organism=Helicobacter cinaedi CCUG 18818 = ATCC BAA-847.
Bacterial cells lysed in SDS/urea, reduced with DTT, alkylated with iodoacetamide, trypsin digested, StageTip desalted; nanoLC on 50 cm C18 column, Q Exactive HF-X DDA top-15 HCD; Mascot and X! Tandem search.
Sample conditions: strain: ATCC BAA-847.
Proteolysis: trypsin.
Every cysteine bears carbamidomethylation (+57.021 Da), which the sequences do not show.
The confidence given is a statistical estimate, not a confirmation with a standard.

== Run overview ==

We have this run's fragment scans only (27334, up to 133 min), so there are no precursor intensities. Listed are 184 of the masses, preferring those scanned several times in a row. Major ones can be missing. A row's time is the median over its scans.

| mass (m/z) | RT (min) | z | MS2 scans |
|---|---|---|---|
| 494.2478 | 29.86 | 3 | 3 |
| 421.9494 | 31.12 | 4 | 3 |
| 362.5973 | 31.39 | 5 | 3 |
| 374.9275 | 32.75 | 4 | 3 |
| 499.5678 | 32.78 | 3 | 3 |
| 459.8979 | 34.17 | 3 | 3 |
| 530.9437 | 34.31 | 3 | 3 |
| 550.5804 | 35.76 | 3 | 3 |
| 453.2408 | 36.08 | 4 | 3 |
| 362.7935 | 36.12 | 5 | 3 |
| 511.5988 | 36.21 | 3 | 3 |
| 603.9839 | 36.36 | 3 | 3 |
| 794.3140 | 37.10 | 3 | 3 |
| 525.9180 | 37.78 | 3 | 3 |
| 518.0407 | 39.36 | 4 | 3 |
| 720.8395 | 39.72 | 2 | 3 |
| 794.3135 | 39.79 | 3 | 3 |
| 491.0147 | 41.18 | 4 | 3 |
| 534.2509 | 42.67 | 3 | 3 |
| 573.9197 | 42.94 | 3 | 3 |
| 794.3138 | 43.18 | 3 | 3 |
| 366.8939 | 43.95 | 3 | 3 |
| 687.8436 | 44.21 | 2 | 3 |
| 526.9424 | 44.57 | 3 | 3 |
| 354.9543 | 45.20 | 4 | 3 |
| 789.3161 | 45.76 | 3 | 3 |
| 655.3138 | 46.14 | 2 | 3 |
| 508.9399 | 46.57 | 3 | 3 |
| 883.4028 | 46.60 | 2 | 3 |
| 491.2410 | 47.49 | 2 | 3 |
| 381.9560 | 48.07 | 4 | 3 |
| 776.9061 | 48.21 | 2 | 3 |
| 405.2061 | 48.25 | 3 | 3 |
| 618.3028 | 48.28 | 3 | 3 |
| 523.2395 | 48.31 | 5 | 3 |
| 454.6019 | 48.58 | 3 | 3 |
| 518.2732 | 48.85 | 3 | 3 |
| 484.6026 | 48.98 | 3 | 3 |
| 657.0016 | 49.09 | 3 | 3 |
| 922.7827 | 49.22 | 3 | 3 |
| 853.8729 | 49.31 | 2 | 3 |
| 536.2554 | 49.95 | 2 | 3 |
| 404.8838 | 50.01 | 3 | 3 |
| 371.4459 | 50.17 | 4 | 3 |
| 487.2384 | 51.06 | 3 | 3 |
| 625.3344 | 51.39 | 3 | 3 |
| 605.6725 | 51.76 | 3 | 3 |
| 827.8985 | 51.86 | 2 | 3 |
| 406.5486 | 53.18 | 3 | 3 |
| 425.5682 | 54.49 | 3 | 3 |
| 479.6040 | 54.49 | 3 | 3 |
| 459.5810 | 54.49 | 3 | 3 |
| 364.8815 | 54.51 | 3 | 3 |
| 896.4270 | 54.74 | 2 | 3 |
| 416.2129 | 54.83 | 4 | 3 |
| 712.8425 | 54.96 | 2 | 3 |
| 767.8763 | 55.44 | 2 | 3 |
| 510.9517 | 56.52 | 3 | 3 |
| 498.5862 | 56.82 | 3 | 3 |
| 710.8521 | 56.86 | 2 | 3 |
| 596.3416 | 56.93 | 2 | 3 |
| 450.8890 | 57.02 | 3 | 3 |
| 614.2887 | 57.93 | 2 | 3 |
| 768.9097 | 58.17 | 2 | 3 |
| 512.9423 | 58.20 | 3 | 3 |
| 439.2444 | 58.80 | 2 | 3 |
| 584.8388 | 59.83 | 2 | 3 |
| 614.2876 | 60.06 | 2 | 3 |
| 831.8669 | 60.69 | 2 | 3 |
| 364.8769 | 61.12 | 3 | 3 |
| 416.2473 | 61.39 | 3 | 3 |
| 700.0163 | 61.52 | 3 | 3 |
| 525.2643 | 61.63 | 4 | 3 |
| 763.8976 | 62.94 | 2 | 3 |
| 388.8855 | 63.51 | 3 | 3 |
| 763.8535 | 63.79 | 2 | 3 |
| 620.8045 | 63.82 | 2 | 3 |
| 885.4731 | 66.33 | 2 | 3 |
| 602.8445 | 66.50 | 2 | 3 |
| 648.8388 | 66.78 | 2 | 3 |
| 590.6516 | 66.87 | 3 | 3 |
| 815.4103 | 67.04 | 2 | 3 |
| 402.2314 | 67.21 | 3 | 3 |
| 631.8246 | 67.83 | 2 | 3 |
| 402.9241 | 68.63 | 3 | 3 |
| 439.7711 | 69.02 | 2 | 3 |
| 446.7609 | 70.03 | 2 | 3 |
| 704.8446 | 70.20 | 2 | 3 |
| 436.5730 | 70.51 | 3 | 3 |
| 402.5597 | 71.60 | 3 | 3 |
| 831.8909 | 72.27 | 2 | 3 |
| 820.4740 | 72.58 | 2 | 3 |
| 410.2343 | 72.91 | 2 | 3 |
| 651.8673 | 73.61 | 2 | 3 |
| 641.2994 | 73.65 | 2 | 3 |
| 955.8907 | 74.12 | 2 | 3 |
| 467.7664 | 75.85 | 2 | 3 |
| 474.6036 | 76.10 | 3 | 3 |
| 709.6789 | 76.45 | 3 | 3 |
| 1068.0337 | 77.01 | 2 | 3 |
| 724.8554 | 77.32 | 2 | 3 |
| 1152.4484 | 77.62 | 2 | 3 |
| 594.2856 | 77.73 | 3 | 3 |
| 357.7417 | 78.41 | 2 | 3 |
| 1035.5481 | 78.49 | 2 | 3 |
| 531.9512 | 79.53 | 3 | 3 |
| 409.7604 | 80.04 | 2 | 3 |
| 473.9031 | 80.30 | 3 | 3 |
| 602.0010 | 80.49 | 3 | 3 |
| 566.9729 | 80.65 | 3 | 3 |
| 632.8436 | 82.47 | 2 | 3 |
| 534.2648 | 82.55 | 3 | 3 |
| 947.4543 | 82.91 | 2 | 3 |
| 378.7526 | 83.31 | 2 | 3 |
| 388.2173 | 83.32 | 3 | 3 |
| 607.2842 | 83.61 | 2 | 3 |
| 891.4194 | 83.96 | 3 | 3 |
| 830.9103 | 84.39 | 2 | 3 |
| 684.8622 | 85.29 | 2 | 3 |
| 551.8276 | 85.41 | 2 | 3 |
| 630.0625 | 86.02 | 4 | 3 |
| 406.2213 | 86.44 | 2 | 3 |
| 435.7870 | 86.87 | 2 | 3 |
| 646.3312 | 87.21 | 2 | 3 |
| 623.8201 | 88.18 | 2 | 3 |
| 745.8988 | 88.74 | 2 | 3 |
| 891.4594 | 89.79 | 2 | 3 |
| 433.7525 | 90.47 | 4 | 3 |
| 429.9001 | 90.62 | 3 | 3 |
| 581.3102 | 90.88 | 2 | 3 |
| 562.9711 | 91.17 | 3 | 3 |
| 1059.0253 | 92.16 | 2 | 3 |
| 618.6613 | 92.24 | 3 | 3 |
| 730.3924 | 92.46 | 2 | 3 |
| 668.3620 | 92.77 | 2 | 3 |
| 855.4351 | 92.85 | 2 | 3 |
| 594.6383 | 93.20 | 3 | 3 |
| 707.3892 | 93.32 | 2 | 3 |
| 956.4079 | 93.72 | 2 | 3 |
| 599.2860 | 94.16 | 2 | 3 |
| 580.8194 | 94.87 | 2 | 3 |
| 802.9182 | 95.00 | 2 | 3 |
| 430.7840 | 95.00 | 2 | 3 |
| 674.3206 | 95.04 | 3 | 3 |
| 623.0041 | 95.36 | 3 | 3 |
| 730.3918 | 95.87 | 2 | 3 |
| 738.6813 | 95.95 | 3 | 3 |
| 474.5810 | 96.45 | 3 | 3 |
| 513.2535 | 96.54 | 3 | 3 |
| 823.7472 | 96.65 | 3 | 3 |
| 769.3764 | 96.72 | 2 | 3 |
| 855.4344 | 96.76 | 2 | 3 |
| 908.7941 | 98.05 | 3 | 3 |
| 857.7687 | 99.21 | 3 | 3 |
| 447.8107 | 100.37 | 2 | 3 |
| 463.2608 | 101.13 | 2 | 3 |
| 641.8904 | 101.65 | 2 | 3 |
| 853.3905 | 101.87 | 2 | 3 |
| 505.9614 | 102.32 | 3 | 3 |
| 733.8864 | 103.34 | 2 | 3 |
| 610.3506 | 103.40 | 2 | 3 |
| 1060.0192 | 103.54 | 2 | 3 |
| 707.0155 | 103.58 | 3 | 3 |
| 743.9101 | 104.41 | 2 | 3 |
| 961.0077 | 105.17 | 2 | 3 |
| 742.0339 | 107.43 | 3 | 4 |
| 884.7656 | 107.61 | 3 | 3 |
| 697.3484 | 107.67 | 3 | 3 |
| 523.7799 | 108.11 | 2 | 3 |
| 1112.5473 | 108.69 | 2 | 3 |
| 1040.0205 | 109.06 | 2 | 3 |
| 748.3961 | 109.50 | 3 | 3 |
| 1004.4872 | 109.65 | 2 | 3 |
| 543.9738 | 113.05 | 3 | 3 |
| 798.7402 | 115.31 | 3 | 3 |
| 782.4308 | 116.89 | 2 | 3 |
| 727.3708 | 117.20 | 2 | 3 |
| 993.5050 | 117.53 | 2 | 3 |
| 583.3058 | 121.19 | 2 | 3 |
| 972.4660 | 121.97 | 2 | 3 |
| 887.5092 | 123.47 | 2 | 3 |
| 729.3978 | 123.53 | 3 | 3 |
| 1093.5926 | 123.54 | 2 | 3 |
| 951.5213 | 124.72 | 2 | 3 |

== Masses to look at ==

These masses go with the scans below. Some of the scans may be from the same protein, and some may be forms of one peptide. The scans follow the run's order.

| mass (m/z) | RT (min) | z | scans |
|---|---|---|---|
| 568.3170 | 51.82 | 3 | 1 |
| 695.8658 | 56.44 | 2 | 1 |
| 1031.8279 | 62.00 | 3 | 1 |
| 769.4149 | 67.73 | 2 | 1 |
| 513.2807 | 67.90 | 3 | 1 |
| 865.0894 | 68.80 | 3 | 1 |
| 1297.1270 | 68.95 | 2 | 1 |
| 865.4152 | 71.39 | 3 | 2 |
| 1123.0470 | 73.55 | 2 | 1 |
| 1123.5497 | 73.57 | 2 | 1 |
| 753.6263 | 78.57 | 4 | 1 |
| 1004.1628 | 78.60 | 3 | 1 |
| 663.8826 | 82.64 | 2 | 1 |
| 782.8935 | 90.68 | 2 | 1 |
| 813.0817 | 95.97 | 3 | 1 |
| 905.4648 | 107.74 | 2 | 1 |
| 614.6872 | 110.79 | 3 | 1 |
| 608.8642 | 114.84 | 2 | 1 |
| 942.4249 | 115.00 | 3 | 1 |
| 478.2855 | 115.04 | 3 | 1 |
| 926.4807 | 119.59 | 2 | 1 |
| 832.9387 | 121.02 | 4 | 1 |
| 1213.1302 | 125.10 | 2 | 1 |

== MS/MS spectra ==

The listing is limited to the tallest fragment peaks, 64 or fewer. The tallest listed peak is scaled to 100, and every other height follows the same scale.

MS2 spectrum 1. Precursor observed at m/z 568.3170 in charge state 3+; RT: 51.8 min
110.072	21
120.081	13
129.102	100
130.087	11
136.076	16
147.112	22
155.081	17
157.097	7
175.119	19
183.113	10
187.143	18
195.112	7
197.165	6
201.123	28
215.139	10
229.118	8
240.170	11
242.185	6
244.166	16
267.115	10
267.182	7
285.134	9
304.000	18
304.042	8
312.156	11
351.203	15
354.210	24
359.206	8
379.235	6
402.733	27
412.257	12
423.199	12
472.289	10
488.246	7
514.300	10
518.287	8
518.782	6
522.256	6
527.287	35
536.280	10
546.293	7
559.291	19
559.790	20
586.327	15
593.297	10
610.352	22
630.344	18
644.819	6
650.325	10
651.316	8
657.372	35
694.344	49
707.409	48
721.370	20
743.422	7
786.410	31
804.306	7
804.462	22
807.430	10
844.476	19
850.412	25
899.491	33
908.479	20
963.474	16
Likeliest peptide: LAKQEELSPPPTPAPK
P(correct): 90%
Source protein: Siderophore-mediated iron transporter (HCBAA847_0537, A0AAI8QGI7)
Peak annotations: 147.112 is y1+, 244.166 is y2+, 412.257 is y4+, 610.352 is y6+, 707.409 is y7+, 354.210 is y7++, 804.462 is y8+, 402.733 is y8++, 899.491 is b8+, 129.102 is y1-H2O+, 130.087 is y1-NH3+, 786.410 is y15-H2O++

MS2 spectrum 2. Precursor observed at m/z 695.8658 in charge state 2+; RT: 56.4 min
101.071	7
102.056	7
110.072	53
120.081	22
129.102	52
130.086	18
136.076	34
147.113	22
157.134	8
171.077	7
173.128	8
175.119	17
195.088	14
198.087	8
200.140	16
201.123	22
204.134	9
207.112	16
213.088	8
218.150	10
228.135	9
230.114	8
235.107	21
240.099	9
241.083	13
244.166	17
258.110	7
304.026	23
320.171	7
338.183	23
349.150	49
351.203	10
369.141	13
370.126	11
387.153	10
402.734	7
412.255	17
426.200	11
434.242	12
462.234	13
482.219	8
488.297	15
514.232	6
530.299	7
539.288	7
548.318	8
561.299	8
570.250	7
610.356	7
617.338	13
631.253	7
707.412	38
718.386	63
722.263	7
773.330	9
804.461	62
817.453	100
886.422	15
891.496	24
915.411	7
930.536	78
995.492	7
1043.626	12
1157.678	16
Against scan 1, this peptide measures about 312.21 Da lighter. Shared peaks include scan 1's y1+, y2+, y4+, y6+, y7+, y8+ and y8++.
Likeliest peptide: QEELSPPPTPAPK
P(correct): 99%
Source protein: Siderophore-mediated iron transporter (HCBAA847_0537, A0AAI8QGI7)
Peak annotations: 147.113 is y1+, 244.166 is y2+, 412.255 is y4+, 610.356 is y6+, 707.412 is y7+, 804.461 is y8+, 402.734 is y8++, 891.496 is y9+, 258.110 is b2+, 387.153 is b3+, 129.102 is y1-H2O+, 130.086 is y1-NH3+, 240.099 is b2-H2O+, 241.083 is b2-NH3+, 369.141 is b3-H2O+, 370.126 is b3-NH3+, 482.219 is b4-H2O+, 101.071 is a1+, 230.114 is a2+, 102.056 is imm. E

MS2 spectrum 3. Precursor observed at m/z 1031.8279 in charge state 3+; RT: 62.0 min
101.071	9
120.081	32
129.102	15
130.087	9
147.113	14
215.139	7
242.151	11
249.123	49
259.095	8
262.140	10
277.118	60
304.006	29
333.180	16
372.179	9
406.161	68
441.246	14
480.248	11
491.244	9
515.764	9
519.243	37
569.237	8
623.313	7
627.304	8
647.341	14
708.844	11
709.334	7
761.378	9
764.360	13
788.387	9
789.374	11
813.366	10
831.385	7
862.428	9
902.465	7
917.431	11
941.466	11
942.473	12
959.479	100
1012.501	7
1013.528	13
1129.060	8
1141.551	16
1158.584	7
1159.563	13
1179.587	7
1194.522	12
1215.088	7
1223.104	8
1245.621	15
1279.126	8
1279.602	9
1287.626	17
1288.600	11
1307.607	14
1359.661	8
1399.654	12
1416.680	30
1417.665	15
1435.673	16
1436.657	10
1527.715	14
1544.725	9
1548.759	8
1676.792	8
Likeliest peptide: FEEIESTKDDLQIQGNSQAPTNKGEADK selected as M+1
P(correct): 99%
Source protein: Outer membrane efflux protein (tolC, A0AAI8MLS8)
Peak annotations: 147.113 is y1+, 262.140 is y2+, 333.180 is y3+, 647.341 is y6+, 761.378 is y7+, 862.428 is y8+, 959.479 is y9+, 480.248 is y9++, 515.764 is y10++, 1158.584 is y11+, 1245.621 is y12+, 623.313 is y12++, 1359.661 is y13+, 1416.680 is y14+, 708.844 is y14++, 1544.725 is y15+, 1129.060 is y21++, 1179.587 is y22++, 1223.104 is y23++, 277.118 is b2+, 406.161 is b3+, 519.243 is b4+, 1194.522 is b10+, 1307.607 is b11+, 1435.673 is b12+, 1548.759 is b13+, 1676.792 is b14+, 1287.626 is b23++, 129.102 is y1-H2O+, 130.087 is y1-NH3+, 941.466 is y9-H2O+, 942.473 is y9-NH3+, 1012.501 is y10-H2O+, 1141.551 is y11-NH3+, 1399.654 is y14-NH3+, 1527.715 is y15-NH3+, 764.360 is y15-NH3++, 1417.665 is b12-H2O+, 709.334 is b12-H2O++, 1215.088 is b22-NH3++, 1279.126 is b23-NH3++, 249.123 is a2+, 242.151 is LQ internal, 259.095 is EE internal, 372.179 is EEI internal, 441.246 is PTNK internal, 101.071 is imm. Q, 120.081 is imm. F

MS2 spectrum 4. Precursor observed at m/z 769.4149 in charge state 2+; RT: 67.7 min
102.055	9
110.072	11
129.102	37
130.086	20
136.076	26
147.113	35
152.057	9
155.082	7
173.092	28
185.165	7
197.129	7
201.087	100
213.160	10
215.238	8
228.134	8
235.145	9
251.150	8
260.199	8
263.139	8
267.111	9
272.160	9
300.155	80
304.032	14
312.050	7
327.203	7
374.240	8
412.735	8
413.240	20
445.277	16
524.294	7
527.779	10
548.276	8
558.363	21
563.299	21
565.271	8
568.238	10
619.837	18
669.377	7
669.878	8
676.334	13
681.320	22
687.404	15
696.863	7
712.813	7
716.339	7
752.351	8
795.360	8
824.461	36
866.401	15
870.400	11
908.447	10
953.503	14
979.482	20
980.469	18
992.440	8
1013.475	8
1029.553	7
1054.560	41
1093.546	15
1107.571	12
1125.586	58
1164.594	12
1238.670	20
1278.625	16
Likeliest peptide: AEVLATEHELANIK
P(correct): 99%
Source protein: Outer membrane efflux protein (tolC, A0AAI8MLS8)
Peak annotations: 147.113 is y1+, 260.199 is y2+, 374.240 is y3+, 445.277 is y4+, 558.363 is y5+, 687.404 is y6+, 824.461 is y7+, 412.735 is y7++, 953.503 is y8+, 1054.560 is y9+, 527.779 is y9++, 1125.586 is y10+, 563.299 is y10++, 1238.670 is y11+, 619.837 is y11++, 669.377 is y12++, 201.087 is b2+, 300.155 is b3+, 413.240 is b4+, 980.469 is b9+, 1093.546 is b10+, 1164.594 is b11+, 1278.625 is b12+, 129.102 is y1-H2O+, 130.086 is y1-NH3+, 1107.571 is y10-H2O+, 173.092 is a2+, 272.160 is a3+, 185.165 is VL-CO internal, 213.160 is VL internal, 228.134 is NI internal, 267.111 is EH internal, 102.055 is imm. E, 110.072 is imm. H, 669.878 is y12++ iso1

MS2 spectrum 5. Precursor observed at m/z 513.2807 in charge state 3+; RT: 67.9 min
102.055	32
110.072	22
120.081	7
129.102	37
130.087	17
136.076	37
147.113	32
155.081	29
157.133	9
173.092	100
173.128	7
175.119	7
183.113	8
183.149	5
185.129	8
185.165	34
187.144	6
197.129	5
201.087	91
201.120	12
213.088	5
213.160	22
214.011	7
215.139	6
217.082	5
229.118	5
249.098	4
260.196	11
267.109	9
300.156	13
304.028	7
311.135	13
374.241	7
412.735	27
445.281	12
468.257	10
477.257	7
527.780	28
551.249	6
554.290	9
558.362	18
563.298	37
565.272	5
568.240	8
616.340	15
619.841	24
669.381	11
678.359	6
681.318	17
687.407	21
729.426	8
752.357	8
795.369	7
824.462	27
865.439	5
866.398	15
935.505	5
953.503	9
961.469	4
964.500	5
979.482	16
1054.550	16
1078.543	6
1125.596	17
Same neutral mass as scan 4, in a different charge state and at about the same time. The peaks in common include that scan's y7++, y8+, y9+, y9++, y10+, y10++, y11++ and y12++.
Likeliest peptide: AEVLATEHELANIK
P(correct): 99%
Source protein: Outer membrane efflux protein (tolC, A0AAI8MLS8)
Peak annotations: 147.113 is y1+, 260.196 is y2+, 374.241 is y3+, 445.281 is y4+, 558.362 is y5+, 687.407 is y6+, 824.462 is y7+, 412.735 is y7++, 953.503 is y8+, 477.257 is y8++, 1054.550 is y9+, 527.780 is y9++, 1125.596 is y10+, 563.298 is y10++, 619.841 is y11++, 669.381 is y12++, 201.087 is b2+, 300.156 is b3+, 129.102 is y1-H2O+, 130.087 is y1-NH3+, 554.290 is y10-H2O++, 173.092 is a2+, 157.133 is LA-CO internal, 185.129 is LA internal, 185.165 is VL-CO internal, 213.160 is VL internal, 229.118 is EV internal, 249.098 is EH-H2O internal, 267.109 is EH internal, 102.055 is imm. E, 110.072 is imm. H

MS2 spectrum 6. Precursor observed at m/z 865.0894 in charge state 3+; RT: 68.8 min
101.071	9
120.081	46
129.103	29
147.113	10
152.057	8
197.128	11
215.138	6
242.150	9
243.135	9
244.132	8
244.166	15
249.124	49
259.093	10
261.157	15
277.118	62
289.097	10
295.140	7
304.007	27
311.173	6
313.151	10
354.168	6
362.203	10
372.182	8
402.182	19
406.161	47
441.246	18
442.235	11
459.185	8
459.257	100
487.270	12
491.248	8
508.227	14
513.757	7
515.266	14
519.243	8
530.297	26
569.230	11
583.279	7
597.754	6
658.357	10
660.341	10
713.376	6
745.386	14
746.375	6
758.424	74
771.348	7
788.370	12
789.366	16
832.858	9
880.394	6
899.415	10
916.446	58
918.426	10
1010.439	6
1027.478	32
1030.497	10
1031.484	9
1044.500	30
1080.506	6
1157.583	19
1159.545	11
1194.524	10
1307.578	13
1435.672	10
Likeliest peptide: FEEIESTKDDLQIQGNSQAPTNK selected as M+1
P(correct): 99%
Source protein: Outer membrane efflux protein (tolC, A0AAI8MLS8)
Peak annotations: 147.113 is y1+, 261.157 is y2+, 362.203 is y3+, 459.257 is y4+, 530.297 is y5+, 658.357 is y6+, 745.386 is y7+, 916.446 is y9+, 1044.500 is y10+, 1157.583 is y11+, 277.118 is b2+, 406.161 is b3+, 519.243 is b4+, 1194.524 is b10+, 597.754 is b10++, 1307.578 is b11+, 1435.672 is b12+, 129.103 is y1-H2O+, 244.132 is y2-NH3+, 441.246 is y4-H2O+, 442.235 is y4-NH3+, 899.415 is y9-NH3+, 1027.478 is y10-NH3+, 513.757 is y10-H2O++, 249.124 is a2+, 491.248 is a4+, 215.138 is EI-CO internal, 242.150 is LQ internal, 243.135 is EI internal, 259.093 is EE internal, 295.140 is PTN-H2O internal, 313.151 is PTN internal, 101.071 is imm. Q, 120.081 is imm. F

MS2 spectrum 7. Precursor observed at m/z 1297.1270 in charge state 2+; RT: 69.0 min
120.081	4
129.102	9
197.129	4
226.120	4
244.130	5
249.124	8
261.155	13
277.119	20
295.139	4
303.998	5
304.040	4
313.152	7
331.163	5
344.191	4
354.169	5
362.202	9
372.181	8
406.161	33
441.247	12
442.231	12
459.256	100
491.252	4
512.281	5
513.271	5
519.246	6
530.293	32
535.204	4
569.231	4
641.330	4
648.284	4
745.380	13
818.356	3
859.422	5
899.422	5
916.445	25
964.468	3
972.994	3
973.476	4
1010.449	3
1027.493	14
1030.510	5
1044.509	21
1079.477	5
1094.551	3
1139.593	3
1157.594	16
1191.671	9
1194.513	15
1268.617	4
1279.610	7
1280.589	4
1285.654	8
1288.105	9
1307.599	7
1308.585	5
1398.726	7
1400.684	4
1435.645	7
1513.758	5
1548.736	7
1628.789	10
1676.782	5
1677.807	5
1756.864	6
Likeliest peptide: FEEIESTKDDLQIQGNSQAPTNK selected as M+1
P(correct): 99%
Source protein: Outer membrane efflux protein (tolC, A0AAI8MLS8)
Peak annotations: 261.155 is y2+, 362.202 is y3+, 459.256 is y4+, 530.293 is y5+, 745.380 is y7+, 859.422 is y8+, 916.445 is y9+, 1044.509 is y10+, 1157.594 is y11+, 1285.654 is y12+, 1398.726 is y13+, 1513.758 is y14+, 1628.789 is y15+, 1756.864 is y16+, 972.994 is y18++, 277.119 is b2+, 406.161 is b3+, 519.246 is b4+, 648.284 is b5+, 964.468 is b8+, 1079.477 is b9+, 1194.513 is b10+, 1307.599 is b11+, 1435.645 is b12+, 1548.736 is b13+, 1676.782 is b14+, 129.102 is y1-H2O+, 244.130 is y2-NH3+, 344.191 is y3-H2O+, 441.247 is y4-H2O+, 442.231 is y4-NH3+, 512.281 is y5-H2O+, 513.271 is y5-NH3+, 641.330 is y6-NH3+, 899.422 is y9-NH3+, 1027.493 is y10-NH3+, 1139.593 is y11-H2O+, 1268.617 is y12-NH3+, 818.356 is b7-H2O+, 249.124 is a2+, 491.252 is a4+, 1279.610 is a11+, 1288.105 is prec-NH3++, 295.139 is PTN-H2O internal, 313.152 is PTN internal, 120.081 is imm. F

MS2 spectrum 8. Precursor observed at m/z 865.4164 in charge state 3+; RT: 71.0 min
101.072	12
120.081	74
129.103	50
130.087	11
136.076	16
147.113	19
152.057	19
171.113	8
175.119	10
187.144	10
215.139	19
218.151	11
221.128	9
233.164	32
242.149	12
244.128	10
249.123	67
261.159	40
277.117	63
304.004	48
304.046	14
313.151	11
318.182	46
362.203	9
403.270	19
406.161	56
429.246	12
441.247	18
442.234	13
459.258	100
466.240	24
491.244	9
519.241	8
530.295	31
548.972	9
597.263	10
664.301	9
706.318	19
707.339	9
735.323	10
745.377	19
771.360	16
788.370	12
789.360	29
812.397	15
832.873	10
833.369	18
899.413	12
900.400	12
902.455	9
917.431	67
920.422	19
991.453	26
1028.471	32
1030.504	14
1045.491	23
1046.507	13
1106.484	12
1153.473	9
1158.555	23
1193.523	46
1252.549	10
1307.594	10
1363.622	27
Likeliest peptide: FEEIESTKDDLQIQGN(deam)SQAPTNK selected as M+1
P(correct): 90%
Source protein: Outer membrane efflux protein (tolC, A0AAI8MLS8)
Peak annotations: 147.113 is y1+, 261.159 is y2+, 362.203 is y3+, 459.258 is y4+, 530.295 is y5+, 745.377 is y7+, 917.431 is y9+, 1045.491 is y10+, 1158.555 is y11+, 277.117 is b2+, 406.161 is b3+, 519.241 is b4+, 735.323 is b6+, 1307.594 is b11+, 129.103 is y1-H2O+, 130.087 is y1-NH3+, 244.128 is y2-NH3+, 441.247 is y4-H2O+, 442.234 is y4-NH3+, 221.128 is y4-H2O++, 899.413 is y9-H2O+, 900.400 is y9-NH3+, 1028.471 is y10-NH3+, 249.123 is a2+, 242.149 is LQ internal, 313.151 is PTN internal, 101.072 is imm. Q, 120.081 is imm. F

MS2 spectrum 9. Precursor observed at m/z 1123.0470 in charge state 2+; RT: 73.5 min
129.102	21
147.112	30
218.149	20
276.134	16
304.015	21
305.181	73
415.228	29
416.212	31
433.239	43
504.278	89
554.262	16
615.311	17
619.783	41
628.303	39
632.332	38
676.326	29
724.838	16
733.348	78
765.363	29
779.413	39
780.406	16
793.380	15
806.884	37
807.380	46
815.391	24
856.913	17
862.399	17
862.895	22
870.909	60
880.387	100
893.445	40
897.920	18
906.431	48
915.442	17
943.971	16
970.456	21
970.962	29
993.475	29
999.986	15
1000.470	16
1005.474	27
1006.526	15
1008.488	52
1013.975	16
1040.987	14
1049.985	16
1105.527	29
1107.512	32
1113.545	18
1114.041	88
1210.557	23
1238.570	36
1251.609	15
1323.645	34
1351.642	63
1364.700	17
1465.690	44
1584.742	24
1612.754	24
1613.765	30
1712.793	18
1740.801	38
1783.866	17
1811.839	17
Likeliest peptide: LDENRHDLNMLNFQAQSAK selected as M+1
P(correct): 99%
Source protein: Outer membrane efflux protein (tolC, A0AAI8MLS8)
Peak annotations: 147.112 is y1+, 218.149 is y2+, 305.181 is y3+, 433.239 is y4+, 504.278 is y5+, 632.332 is y6+, 779.413 is y7+, 893.445 is y8+, 1006.526 is y9+, 1251.609 is y11+, 1364.700 is y12+, 943.971 is y16++, 1008.488 is y17++, 628.303 is b5+, 765.363 is b6+, 880.387 is b7+, 993.475 is b8+, 1107.512 is b9+, 554.262 is b9++, 1238.570 is b10+, 619.783 is b10++, 1351.642 is b11+, 676.326 is b11++, 1465.690 is b12+, 733.348 is b12++, 1612.754 is b13+, 806.884 is b13++, 1740.801 is b14+, 870.909 is b14++, 1811.839 is b15+, 906.431 is b15++, 970.456 is b16++, 1013.975 is b17++, 129.102 is y1-H2O+, 415.228 is y4-H2O+, 416.212 is y4-NH3+, 615.311 is y6-NH3+, 999.986 is y17-NH3++, 724.838 is b12-NH3++, 862.399 is b14-NH3++, 897.920 is b15-NH3++, 1005.474 is b17-NH3++, 1040.987 is b18-NH3++, 1210.557 is a10+, 1323.645 is a11+, 1113.545 is prec-H2O++, 1114.041 is prec-NH3++, 276.134 is FQ internal, 807.380 is b13++ iso1, 862.895 is b14-NH3++ iso1, 970.962 is b16++ iso1, 1613.765 is b13+ iso1

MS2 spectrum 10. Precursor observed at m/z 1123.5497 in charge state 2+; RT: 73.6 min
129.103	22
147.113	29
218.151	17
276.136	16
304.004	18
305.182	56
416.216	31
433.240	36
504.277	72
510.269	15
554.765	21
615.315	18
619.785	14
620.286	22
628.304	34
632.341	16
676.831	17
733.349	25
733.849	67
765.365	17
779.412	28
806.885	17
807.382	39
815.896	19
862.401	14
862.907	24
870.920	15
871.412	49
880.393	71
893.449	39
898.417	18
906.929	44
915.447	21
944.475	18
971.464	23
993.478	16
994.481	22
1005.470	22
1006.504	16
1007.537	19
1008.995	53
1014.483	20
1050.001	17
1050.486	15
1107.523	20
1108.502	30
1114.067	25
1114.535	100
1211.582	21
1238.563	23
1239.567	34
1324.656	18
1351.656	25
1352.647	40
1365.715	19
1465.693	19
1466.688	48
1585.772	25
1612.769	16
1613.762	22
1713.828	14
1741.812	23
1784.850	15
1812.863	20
Likeliest peptide: LDENRHDLNMLNFQAQSAK selected as M+2
P(correct): 75%
Close rivals: LDENRHDLN(deam)MLNFQAQSAK selected as M+1 (prob. 20%)
Source protein: Outer membrane efflux protein (tolC, A0AAI8MLS8)
Peak annotations, assuming the first: 147.113 is y1+, 218.151 is y2+, 305.182 is y3+, 433.240 is y4+, 504.277 is y5+, 632.341 is y6+, 779.412 is y7+, 893.449 is y8+, 628.304 is b5+, 765.365 is b6+, 880.393 is b7+, 993.478 is b8+, 1107.523 is b9+, 1238.563 is b10+, 619.785 is b10++, 1351.656 is b11+, 1465.693 is b12+, 733.349 is b12++, 1612.769 is b13+, 806.885 is b13++, 870.920 is b14++, 129.103 is y1-H2O+, 416.216 is y4-NH3+, 615.315 is y6-NH3+, 862.401 is b14-NH3++, 1005.470 is b17-NH3++, 620.286 is b10++ iso1, 733.849 is b12++ iso1, 807.382 is b13++ iso1, 862.907 is b14-NH3++ iso1, 994.481 is b8+ iso1, 1239.567 is b10+ iso1, 1466.688 is b12+ iso1, 1613.762 is b13+ iso1

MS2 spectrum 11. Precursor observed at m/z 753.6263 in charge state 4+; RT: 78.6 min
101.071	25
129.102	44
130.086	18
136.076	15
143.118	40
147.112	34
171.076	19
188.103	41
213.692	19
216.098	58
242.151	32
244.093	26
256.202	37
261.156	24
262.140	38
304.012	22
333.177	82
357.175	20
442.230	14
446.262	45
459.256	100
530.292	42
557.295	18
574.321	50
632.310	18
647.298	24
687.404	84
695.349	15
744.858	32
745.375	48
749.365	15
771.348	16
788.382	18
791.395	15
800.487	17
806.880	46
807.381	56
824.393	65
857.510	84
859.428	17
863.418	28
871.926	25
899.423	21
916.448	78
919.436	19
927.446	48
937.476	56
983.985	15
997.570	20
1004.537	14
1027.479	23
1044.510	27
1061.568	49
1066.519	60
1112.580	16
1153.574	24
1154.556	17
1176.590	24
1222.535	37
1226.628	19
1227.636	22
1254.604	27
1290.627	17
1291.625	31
Likeliest peptide: VYRFEEIESTKDDLQIQGNSQAPTNK selected as M+1
P(correct): 99%
Source protein: Outer membrane efflux protein (tolC, A0AAI8MLS8)
Peak annotations: 147.112 is y1+, 261.156 is y2+, 459.256 is y4+, 530.292 is y5+, 745.375 is y7+, 859.428 is y8+, 916.448 is y9+, 1044.510 is y10+, 695.349 is b5+, 824.393 is b6+, 937.476 is b7+, 1066.519 is b8+, 1254.604 is b10+, 749.365 is b12++, 806.880 is b13++, 863.418 is b14++, 927.446 is b15++, 983.985 is b16++, 129.102 is y1-H2O+, 130.086 is y1-NH3+, 442.230 is y4-NH3+, 899.423 is y9-NH3+, 1027.479 is y10-NH3+, 188.103 is SQ-CO internal, 216.098 is SQ internal, 242.151 is LQ internal, 357.175 is DLQ internal, 101.071 is imm. Q, 136.076 is imm. Y, 807.381 is b13++ iso1

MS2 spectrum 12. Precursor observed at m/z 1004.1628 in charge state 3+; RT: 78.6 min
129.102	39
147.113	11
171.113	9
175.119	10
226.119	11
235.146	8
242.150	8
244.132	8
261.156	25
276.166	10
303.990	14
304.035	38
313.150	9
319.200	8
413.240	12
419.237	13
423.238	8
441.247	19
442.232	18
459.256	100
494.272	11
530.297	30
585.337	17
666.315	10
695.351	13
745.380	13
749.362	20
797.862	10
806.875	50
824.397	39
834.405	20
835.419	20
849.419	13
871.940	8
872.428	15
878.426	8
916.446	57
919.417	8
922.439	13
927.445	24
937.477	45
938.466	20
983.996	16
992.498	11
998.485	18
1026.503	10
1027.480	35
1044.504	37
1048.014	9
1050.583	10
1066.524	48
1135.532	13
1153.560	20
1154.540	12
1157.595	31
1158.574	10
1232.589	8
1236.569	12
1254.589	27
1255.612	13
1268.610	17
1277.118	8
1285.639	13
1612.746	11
Likeliest peptide: VYRFEEIESTKDDLQIQGNSQAPTNK
P(correct): 99%
Source protein: Outer membrane efflux protein (tolC, A0AAI8MLS8)
Peak annotations: 147.113 is y1+, 261.156 is y2+, 459.256 is y4+, 530.297 is y5+, 745.380 is y7+, 916.446 is y9+, 1044.504 is y10+, 1157.595 is y11+, 1285.639 is y12+, 1158.574 is y21++, 419.237 is b3+, 695.351 is b5+, 824.397 is b6+, 937.477 is b7+, 1066.524 is b8+, 1153.560 is b9+, 1254.589 is b10+, 749.362 is b12++, 1612.746 is b13+, 806.875 is b13++, 927.445 is b15++, 983.996 is b16++, 1048.014 is b17++, 129.102 is y1-H2O+, 244.132 is y2-NH3+, 441.247 is y4-H2O+, 442.232 is y4-NH3+, 1026.503 is y10-H2O+, 1027.480 is y10-NH3+, 1268.610 is y12-NH3+, 1135.532 is b9-H2O+, 1236.569 is b10-H2O+, 797.862 is b13-H2O++, 1232.589 is b21-NH3++, 235.146 is a2+, 998.485 is prec-NH3+++, 242.150 is LQ internal, 313.150 is PTN internal

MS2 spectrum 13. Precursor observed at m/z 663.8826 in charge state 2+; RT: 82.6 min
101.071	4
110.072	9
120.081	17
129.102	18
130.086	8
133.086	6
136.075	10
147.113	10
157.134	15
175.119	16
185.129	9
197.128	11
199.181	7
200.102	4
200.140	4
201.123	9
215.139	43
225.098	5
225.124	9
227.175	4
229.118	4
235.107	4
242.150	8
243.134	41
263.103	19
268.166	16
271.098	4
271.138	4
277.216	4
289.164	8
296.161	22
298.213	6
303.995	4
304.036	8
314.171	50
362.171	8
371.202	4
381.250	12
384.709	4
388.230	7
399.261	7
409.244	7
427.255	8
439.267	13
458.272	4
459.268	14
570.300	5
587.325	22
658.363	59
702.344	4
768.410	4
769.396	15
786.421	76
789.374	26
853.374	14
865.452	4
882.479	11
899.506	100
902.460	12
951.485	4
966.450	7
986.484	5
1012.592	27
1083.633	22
Likeliest peptide: ELAILQAQAVNR selected as M+1
P(correct): 99%
Source protein: Outer membrane efflux protein (tolC, A0AAI8MLS8)
Peak annotations: 175.119 is y1+, 289.164 is y2+, 388.230 is y3+, 459.268 is y4+, 587.325 is y5+, 658.363 is y6+, 786.421 is y7+, 899.506 is y8+, 1012.592 is y9+, 1083.633 is y10+, 243.134 is b2+, 314.171 is b3+, 427.255 is b4+, 371.202 is y3-NH3+, 570.300 is y5-NH3+, 769.396 is y7-NH3+, 882.479 is y8-NH3+, 225.124 is b2-H2O+, 296.161 is b3-H2O+, 409.244 is b4-H2O+, 215.139 is a2+, 399.261 is a4+, 157.134 is LA-CO internal, 185.129 is LA internal, 199.181 is IL-CO internal, 200.102 is QA internal, 227.175 is IL internal, 242.150 is LQ internal, 271.138 is AQA internal, 298.213 is LAI internal, 101.071 is imm. Q

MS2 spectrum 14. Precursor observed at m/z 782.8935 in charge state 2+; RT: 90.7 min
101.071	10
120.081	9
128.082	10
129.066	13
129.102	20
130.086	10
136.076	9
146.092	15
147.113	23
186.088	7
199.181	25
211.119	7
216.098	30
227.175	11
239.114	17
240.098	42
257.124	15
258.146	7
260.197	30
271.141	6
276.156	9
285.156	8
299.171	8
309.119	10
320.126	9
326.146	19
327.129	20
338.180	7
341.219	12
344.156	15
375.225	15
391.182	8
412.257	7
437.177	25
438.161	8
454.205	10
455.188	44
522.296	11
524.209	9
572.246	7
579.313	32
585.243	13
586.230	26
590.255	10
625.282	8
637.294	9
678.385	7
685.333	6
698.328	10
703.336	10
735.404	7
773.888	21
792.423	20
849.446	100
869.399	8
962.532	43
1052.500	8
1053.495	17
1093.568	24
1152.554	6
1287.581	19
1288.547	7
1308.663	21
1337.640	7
Likeliest peptide: QQSQMIGGGVGFDLK
P(correct): 99%
Source protein: Conjugal transfer protein TraF (HCBAA847_1892, A0AAI8MQB3)
Peak annotations: 147.113 is y1+, 260.197 is y2+, 375.225 is y3+, 522.296 is y4+, 579.313 is y5+, 678.385 is y6+, 735.404 is y7+, 792.423 is y8+, 849.446 is y9+, 962.532 is y10+, 1093.568 is y11+, 1308.663 is y13+, 257.124 is b2+, 344.156 is b3+, 129.102 is y1-H2O+, 130.086 is y1-NH3+, 239.114 is b2-H2O+, 240.098 is b2-NH3+, 326.146 is b3-H2O+, 327.129 is b3-NH3+, 454.205 is b4-H2O+, 455.188 is b4-NH3+, 585.243 is b5-H2O+, 586.230 is b5-NH3+, 698.328 is b6-H2O+, 869.399 is b9-H2O+, 1287.581 is b13-H2O+, 101.071 is a1+, 773.888 is prec-H2O++, 216.098 is QS internal, 271.141 is GGGV internal, 285.156 is IGGG internal, 320.126 is GFD internal, 120.081 is imm. F

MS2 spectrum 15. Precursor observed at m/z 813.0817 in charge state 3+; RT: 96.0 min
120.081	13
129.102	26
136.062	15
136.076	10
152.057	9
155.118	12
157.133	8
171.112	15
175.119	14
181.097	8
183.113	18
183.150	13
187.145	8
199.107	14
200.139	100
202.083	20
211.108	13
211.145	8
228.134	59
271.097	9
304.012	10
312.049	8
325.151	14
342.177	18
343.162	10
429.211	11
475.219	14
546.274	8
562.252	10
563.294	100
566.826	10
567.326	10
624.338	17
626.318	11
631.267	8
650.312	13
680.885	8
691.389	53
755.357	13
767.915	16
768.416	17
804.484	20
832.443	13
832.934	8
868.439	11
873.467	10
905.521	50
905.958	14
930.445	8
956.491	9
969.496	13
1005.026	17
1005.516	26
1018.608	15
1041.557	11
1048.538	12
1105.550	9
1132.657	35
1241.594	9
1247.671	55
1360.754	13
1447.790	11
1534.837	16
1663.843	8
Likeliest peptide: NLNSPTFESSLN(deam)NITIKPQYR
P(correct): 98%
Source protein: Conjugal transfer protein TraF (HCBAA847_1892, A0AAI8MQB3)
Peak annotations: 175.119 is y1+, 563.294 is y4+, 691.389 is y5+, 804.484 is y6+, 905.521 is y7+, 1018.608 is y8+, 1132.657 is y9+, 566.826 is y9++, 1247.671 is y10+, 624.338 is y10++, 1360.754 is y11+, 680.885 is y11++, 1447.790 is y12+, 1534.837 is y13+, 767.915 is y13++, 1663.843 is y14+, 832.443 is y14++, 905.958 is y15++, 956.491 is y16++, 1005.026 is y17++, 1048.538 is y18++, 1105.550 is y19++, 228.134 is b2+, 342.177 is b3+, 429.211 is b4+, 546.274 is y4-NH3+, 211.108 is b2-NH3+, 325.151 is b3-NH3+, 200.139 is a2+, 171.112 is PT-CO internal, 181.097 is PT-H2O internal, 199.107 is PT internal, 202.083 is NS internal, 343.162 is LN(deam)N internal, 475.219 is PTFE internal, 562.252 is PTFES internal, 120.081 is imm. F, 136.076 is imm. Y, 567.326 is y9++ iso1, 768.416 is y13++ iso1

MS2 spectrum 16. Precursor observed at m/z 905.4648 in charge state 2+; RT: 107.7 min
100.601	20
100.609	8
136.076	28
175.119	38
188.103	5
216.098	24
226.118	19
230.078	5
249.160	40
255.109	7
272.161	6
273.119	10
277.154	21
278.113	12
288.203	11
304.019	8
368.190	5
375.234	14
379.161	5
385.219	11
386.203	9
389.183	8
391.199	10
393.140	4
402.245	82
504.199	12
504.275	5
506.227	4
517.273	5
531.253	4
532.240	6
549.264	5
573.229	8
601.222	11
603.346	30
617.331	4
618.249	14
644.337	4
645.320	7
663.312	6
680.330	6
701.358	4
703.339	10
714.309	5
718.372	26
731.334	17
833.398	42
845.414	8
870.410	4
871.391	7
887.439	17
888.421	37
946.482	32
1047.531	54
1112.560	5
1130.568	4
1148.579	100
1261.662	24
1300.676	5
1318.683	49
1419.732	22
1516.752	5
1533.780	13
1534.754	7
Likeliest peptide: LYNTGLTTIDDVESLR
P(correct): 99%
Source protein: Outer membrane efflux protein (tolC, A0AAI8MLS8)
Peak annotations: 175.119 is y1+, 288.203 is y2+, 375.234 is y3+, 504.275 is y4+, 603.346 is y5+, 718.372 is y6+, 833.398 is y7+, 946.482 is y8+, 1047.531 is y9+, 1148.579 is y10+, 1261.662 is y11+, 1318.683 is y12+, 1419.732 is y13+, 1533.780 is y14+, 277.154 is b2+, 391.199 is b3+, 549.264 is b5+, 1130.568 is y10-H2O+, 1300.676 is y12-H2O+, 1516.752 is y14-NH3+, 531.253 is b5-H2O+, 532.240 is b5-NH3+, 644.337 is b6-H2O+, 645.320 is b6-NH3+, 249.160 is a2+, 188.103 is NT-CO internal, 216.098 is NT internal, 255.109 is NTG-H2O internal, 272.161 is TGL internal, 273.119 is NTG internal, 278.113 is YN internal, 379.161 is YNT internal, 386.203 is NTGL internal, 136.076 is imm. Y

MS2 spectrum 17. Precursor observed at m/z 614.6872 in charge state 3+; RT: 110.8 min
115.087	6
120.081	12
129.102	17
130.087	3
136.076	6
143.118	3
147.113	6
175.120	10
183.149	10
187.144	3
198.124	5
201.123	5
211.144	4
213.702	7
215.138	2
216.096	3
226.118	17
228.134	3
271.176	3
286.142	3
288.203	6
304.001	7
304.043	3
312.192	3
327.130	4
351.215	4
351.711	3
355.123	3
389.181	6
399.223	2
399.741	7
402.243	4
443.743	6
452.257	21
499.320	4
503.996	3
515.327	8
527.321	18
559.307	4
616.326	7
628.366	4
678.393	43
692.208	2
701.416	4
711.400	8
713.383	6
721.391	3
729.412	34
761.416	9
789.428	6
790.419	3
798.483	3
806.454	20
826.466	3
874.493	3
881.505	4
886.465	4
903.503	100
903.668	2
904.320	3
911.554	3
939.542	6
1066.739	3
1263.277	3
Likeliest peptide: TTKLDGIPIPQYINLR
P(correct): 99%
Source protein: Conjugal transfer protein TraF (HCBAA847_1892, A0AAI8MQB3)
Peak annotations: 175.120 is y1+, 288.203 is y2+, 402.243 is y3+, 515.327 is y4+, 678.393 is y5+, 806.454 is y6+, 903.503 is y7+, 452.257 is y7++, 559.307 is b5+, 616.326 is b6+, 729.412 is b7+, 826.466 is b8+, 939.542 is b9+, 271.176 is y2-NH3+, 789.428 is y6-NH3+, 886.465 is y7-NH3+, 443.743 is y7-NH3++, 711.400 is b7-H2O+, 701.416 is a7+, 911.554 is a9+, 183.149 is IP-CO internal, 198.124 is PQ-CO internal, 211.144 is IP internal, 226.118 is PQ internal, 228.134 is IN internal, 389.181 is PQY internal, 399.223 is LDGI internal, 136.076 is imm. Y

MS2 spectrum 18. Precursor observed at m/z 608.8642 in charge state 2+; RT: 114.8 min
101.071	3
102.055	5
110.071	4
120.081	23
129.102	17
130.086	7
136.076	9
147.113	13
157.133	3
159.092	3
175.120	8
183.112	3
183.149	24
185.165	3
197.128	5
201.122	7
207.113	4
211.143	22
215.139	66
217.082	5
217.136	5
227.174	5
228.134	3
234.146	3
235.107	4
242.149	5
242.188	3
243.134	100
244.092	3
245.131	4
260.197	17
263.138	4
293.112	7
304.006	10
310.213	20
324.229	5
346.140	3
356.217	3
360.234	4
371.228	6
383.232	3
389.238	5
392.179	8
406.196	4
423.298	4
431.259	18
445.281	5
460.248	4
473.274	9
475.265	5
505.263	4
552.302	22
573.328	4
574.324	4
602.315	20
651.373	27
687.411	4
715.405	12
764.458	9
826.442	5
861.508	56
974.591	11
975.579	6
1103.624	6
Likeliest peptide: IELPIVYELK
P(correct): 99%
Source protein: Siderophore-mediated iron transporter (HCBAA847_0537, A0AAI8QGI7)
Peak annotations: 147.113 is y1+, 260.197 is y2+, 389.238 is y3+, 552.302 is y4+, 651.373 is y5+, 764.458 is y6+, 861.508 is y7+, 431.259 is y7++, 974.591 is y8+, 1103.624 is y9+, 243.134 is b2+, 356.217 is b3+, 129.102 is y1-H2O+, 130.086 is y1-NH3+, 242.188 is y2-H2O+, 371.228 is y3-H2O+, 215.139 is a2+, 183.149 is LP-CO internal, 211.143 is LP internal, 263.138 is VY internal, 293.112 is YE internal, 310.213 is PIV internal, 324.229 is LPI internal, 392.179 is VYE internal, 406.196 is YEL internal, 423.298 is LPIV internal, 473.274 is PIVY internal, 505.263 is IVYE internal, 602.315 is PIVYE internal, 715.405 is PIVYEL internal, 102.055 is imm. E, 136.076 is imm. Y

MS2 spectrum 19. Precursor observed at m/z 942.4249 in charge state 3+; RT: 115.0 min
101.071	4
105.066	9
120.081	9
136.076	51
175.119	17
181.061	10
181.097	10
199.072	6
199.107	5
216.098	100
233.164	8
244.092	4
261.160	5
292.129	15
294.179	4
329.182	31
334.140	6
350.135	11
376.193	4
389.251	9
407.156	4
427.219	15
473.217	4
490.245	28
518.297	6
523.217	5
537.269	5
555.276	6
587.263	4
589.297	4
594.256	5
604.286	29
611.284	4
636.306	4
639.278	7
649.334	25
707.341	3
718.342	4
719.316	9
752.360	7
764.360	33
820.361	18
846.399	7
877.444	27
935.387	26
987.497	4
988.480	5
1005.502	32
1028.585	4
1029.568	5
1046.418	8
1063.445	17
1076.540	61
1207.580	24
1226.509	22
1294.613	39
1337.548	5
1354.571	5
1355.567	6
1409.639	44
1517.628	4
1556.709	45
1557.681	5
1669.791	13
Likeliest peptide: AAYGEFLPTLDGAYQYQDTDNPSMR selected as M+2
P(correct): 99%
Source protein: Outer membrane efflux protein (tolC, A0AAI8MLS8)
Peak annotations: 175.119 is y1+, 490.245 is y4+, 604.286 is y5+, 719.316 is y6+, 820.361 is y7+, 935.387 is y8+, 1063.445 is y9+, 1226.509 is y10+, 1354.571 is y11+, 1517.628 is y12+, 639.278 is b6+, 752.360 is b7+, 473.217 is y4-NH3+, 587.263 is y5-NH3+, 1046.418 is y9-NH3+, 523.217 is y9-H2O++, 1337.548 is y11-NH3+, 611.284 is a6+, 244.092 is DGA internal, 292.129 is AYG internal, 334.140 is GEF internal, 350.135 is YGE internal, 407.156 is YQD internal, 427.219 is PTLD internal, 555.276 is PTLDGA internal, 101.071 is imm. Q, 120.081 is imm. F, 136.076 is imm. Y, 1355.567 is y11+ iso1

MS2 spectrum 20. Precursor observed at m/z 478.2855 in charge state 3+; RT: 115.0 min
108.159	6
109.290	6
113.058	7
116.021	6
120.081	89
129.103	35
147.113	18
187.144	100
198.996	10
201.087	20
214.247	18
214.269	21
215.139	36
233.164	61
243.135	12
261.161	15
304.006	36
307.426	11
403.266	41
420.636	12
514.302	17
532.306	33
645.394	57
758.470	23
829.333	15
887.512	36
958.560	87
Likeliest peptide: LFTLAELLEGAKK
P(correct): 99%
Source protein: Outer membrane efflux protein (tolC, A0AAI8MLS8)
Peak annotations: 147.113 is y1+, 403.266 is y4+, 532.306 is y5+, 645.394 is y6+, 758.470 is y7+, 887.512 is y8+, 958.560 is y9+, 261.161 is b2+, 129.103 is y1-H2O+, 514.302 is y5-H2O+, 233.164 is a2+, 187.144 is TL-CO internal, 201.087 is AE internal, 215.139 is TL internal, 243.135 is EL internal, 120.081 is imm. F

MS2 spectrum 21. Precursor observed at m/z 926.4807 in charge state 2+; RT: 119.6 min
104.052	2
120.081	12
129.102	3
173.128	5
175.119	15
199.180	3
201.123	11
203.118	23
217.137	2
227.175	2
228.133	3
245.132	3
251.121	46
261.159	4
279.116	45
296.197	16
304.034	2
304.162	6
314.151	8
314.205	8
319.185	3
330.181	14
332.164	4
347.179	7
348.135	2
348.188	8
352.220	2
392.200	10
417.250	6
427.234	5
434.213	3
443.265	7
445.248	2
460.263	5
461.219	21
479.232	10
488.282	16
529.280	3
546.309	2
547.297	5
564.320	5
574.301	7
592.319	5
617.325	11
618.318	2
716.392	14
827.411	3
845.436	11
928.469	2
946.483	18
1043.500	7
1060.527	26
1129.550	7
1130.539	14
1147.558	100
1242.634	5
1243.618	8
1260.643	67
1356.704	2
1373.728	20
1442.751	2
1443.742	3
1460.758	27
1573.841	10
Likeliest peptide: FMLSLLSNTEVEALER
P(correct): 99%
Source protein: Outer membrane efflux protein (tolC, A0AAI8MLS8)
Peak annotations: 175.119 is y1+, 304.162 is y2+, 417.250 is y3+, 488.282 is y4+, 617.325 is y5+, 716.392 is y6+, 845.436 is y7+, 946.483 is y8+, 1060.527 is y9+, 1147.558 is y10+, 1260.643 is y11+, 1373.728 is y12+, 1460.758 is y13+, 1573.841 is y14+, 279.116 is b2+, 392.200 is b3+, 479.232 is b4+, 592.319 is b5+, 928.469 is y8-H2O+, 1043.500 is y9-NH3+, 1129.550 is y10-H2O+, 1130.539 is y10-NH3+, 1242.634 is y11-H2O+, 1243.618 is y11-NH3+, 1356.704 is y12-NH3+, 1442.751 is y13-H2O+, 1443.742 is y13-NH3+, 461.219 is b4-H2O+, 574.301 is b5-H2O+, 251.121 is a2+, 564.320 is a5+, 173.128 is LS-CO internal, 199.180 is LL-CO internal, 201.123 is LS internal, 217.137 is ML-CO internal, 227.175 is LL internal, 245.132 is ML internal, 296.197 is LSL-H2O internal, 314.151 is MLS-H2O internal, 314.205 is LSL internal, 332.164 is MLS internal, 445.248 is MLSL internal, 104.052 is imm. M, 120.081 is imm. F

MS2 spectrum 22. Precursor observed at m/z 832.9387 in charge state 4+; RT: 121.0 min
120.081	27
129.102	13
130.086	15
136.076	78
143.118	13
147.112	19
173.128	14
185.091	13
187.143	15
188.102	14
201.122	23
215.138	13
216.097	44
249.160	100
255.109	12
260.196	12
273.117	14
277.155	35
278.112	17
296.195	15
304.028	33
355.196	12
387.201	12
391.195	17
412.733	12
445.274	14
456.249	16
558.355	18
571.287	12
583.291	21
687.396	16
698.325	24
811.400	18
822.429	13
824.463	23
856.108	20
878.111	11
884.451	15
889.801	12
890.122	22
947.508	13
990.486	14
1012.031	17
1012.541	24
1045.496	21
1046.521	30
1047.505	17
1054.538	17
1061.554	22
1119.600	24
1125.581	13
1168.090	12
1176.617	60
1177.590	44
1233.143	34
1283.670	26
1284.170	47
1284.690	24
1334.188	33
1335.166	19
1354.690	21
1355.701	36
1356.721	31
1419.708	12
Relative to scan 5, the neutral mass is about 1790.91 Da heavier. Recurring here: that scan's y2+, y4+, y5+, y6+, y7+, y7++, y9+ and y10+.
Likeliest peptide: LYNTGLTTIDDVESLRAEVLATEHELANIK
P(correct): 99%
Source protein: Outer membrane efflux protein (tolC, A0AAI8MLS8)
Peak annotations: 147.112 is y1+, 260.196 is y2+, 445.274 is y4+, 558.355 is y5+, 687.396 is y6+, 824.463 is y7+, 412.733 is y7++, 1054.538 is y9+, 1125.581 is y10+, 947.508 is y17++, 1012.031 is y18++, 1176.617 is y21++, 1233.143 is y22++, 822.429 is y22+++, 1283.670 is y23++, 856.108 is y23+++, 1334.188 is y24++, 889.801 is y24+++, 277.155 is b2+, 391.195 is b3+, 1061.554 is b29+++, 129.102 is y1-H2O+, 130.086 is y1-NH3+, 1168.090 is y21-NH3++, 249.160 is a2+, 173.128 is SL-CO internal, 187.143 is LT-CO internal, 188.102 is NT-CO internal, 201.122 is SL internal, 215.138 is LT internal, 216.097 is NT internal, 255.109 is NTG-H2O internal, 273.117 is NTG internal, 278.112 is YN internal, 136.076 is imm. Y, 1012.541 is y18++ iso1, 1284.170 is y23++ iso1

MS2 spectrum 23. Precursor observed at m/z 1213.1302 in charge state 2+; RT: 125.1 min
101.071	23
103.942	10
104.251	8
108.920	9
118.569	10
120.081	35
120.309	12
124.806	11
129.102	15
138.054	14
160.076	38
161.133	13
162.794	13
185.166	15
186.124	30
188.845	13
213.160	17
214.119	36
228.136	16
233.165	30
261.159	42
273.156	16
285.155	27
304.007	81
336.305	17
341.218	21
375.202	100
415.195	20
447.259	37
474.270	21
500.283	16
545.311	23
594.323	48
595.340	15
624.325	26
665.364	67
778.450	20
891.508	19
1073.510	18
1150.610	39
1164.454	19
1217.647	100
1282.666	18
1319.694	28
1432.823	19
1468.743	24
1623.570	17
Likeliest peptide: FLNVAFDADLTPNDLLAFSNVK selected as M+1
P(correct): 90%
Source protein: Conjugal transfer protein TraF (HCBAA847_1892, A0AAI8MQB3)
Peak annotations: 447.259 is y4+, 594.323 is y5+, 665.364 is y6+, 778.450 is y7+, 1217.647 is y11+, 261.159 is b2+, 375.202 is b3+, 474.270 is b4+, 545.311 is b5+, 129.102 is y1-H2O+, 233.165 is a2+, 186.124 is NV-CO internal, 214.119 is NV internal, 285.155 is NVA internal, 120.081 is imm. F

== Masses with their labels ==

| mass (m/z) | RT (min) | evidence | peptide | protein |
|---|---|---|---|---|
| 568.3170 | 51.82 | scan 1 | LAKQEELSPPPTPAPK | Siderophore-mediated iron transporter (A0AAI8QGI7) |
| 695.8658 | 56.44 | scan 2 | QEELSPPPTPAPK | Siderophore-mediated iron transporter (A0AAI8QGI7) |
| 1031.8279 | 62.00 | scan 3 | FEEIESTKDDLQIQGNSQAPTNKGEADK selected as M+1 | tolC |
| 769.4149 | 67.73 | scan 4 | AEVLATEHELANIK | tolC |
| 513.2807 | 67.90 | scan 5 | AEVLATEHELANIK | tolC |
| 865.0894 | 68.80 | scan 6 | FEEIESTKDDLQIQGNSQAPTNK selected as M+1 | tolC |
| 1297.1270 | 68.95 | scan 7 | FEEIESTKDDLQIQGNSQAPTNK selected as M+1 | tolC |
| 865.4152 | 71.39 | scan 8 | FEEIESTKDDLQIQGN(deam)SQAPTNK selected as M+1 | tolC |
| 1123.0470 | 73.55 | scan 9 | LDENRHDLNMLNFQAQSAK selected as M+1 | tolC |
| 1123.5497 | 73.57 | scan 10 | LDENRHDLNMLNFQAQSAK selected as M+2 (uncertain) | tolC |
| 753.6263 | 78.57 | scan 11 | VYRFEEIESTKDDLQIQGNSQAPTNK selected as M+1 | tolC |
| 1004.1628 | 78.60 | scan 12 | VYRFEEIESTKDDLQIQGNSQAPTNK | tolC |
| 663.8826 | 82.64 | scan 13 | ELAILQAQAVNR selected as M+1 | tolC |
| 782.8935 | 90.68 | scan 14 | QQSQMIGGGVGFDLK | Conjugal transfer protein TraF (A0AAI8MQB3) |
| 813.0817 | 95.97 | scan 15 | NLNSPTFESSLN(deam)NITIKPQYR | Conjugal transfer protein TraF (A0AAI8MQB3) |
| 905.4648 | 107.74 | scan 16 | LYNTGLTTIDDVESLR | tolC |
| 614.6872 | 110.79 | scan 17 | TTKLDGIPIPQYINLR | Conjugal transfer protein TraF (A0AAI8MQB3) |
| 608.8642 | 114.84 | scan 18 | IELPIVYELK | Siderophore-mediated iron transporter (A0AAI8QGI7) |
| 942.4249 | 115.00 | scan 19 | AAYGEFLPTLDGAYQYQDTDNPSMR selected as M+2 | tolC |
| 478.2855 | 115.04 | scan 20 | LFTLAELLEGAKK | tolC |
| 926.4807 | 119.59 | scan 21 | FMLSLLSNTEVEALER | tolC |
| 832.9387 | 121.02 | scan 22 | LYNTGLTTIDDVESLRAEVLATEHELANIK | tolC |
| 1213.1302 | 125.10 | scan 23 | FLNVAFDADLTPNDLLAFSNVK selected as M+1 | Conjugal transfer protein TraF (A0AAI8MQB3) |

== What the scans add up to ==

- Scans 1, 2 and 18: 3 peptides of Siderophore-mediated iron transporter (HCBAA847_0537, A0AAI8QGI7). These scans cover residues 100-115 and 218-227 of its 231 residues.
- Scans 3, 4, 5, 6, 7, 8, 9, 10, 11, 12, 13, 16, 19, 20, 21 and 22: 11 peptides of Outer membrane efflux protein (tolC, A0AAI8MLS8). These scans cover residues 31-61, 66-78, 86-122, 205-234, 242-257 and 267-285 of its 472 residues.
- Scans 14, 15, 17 and 23: 4 peptides of Conjugal transfer protein TraF (HCBAA847_1892, A0AAI8MQB3). These scans cover residues 424-444, 453-489 and 529-544 of its 551 residues.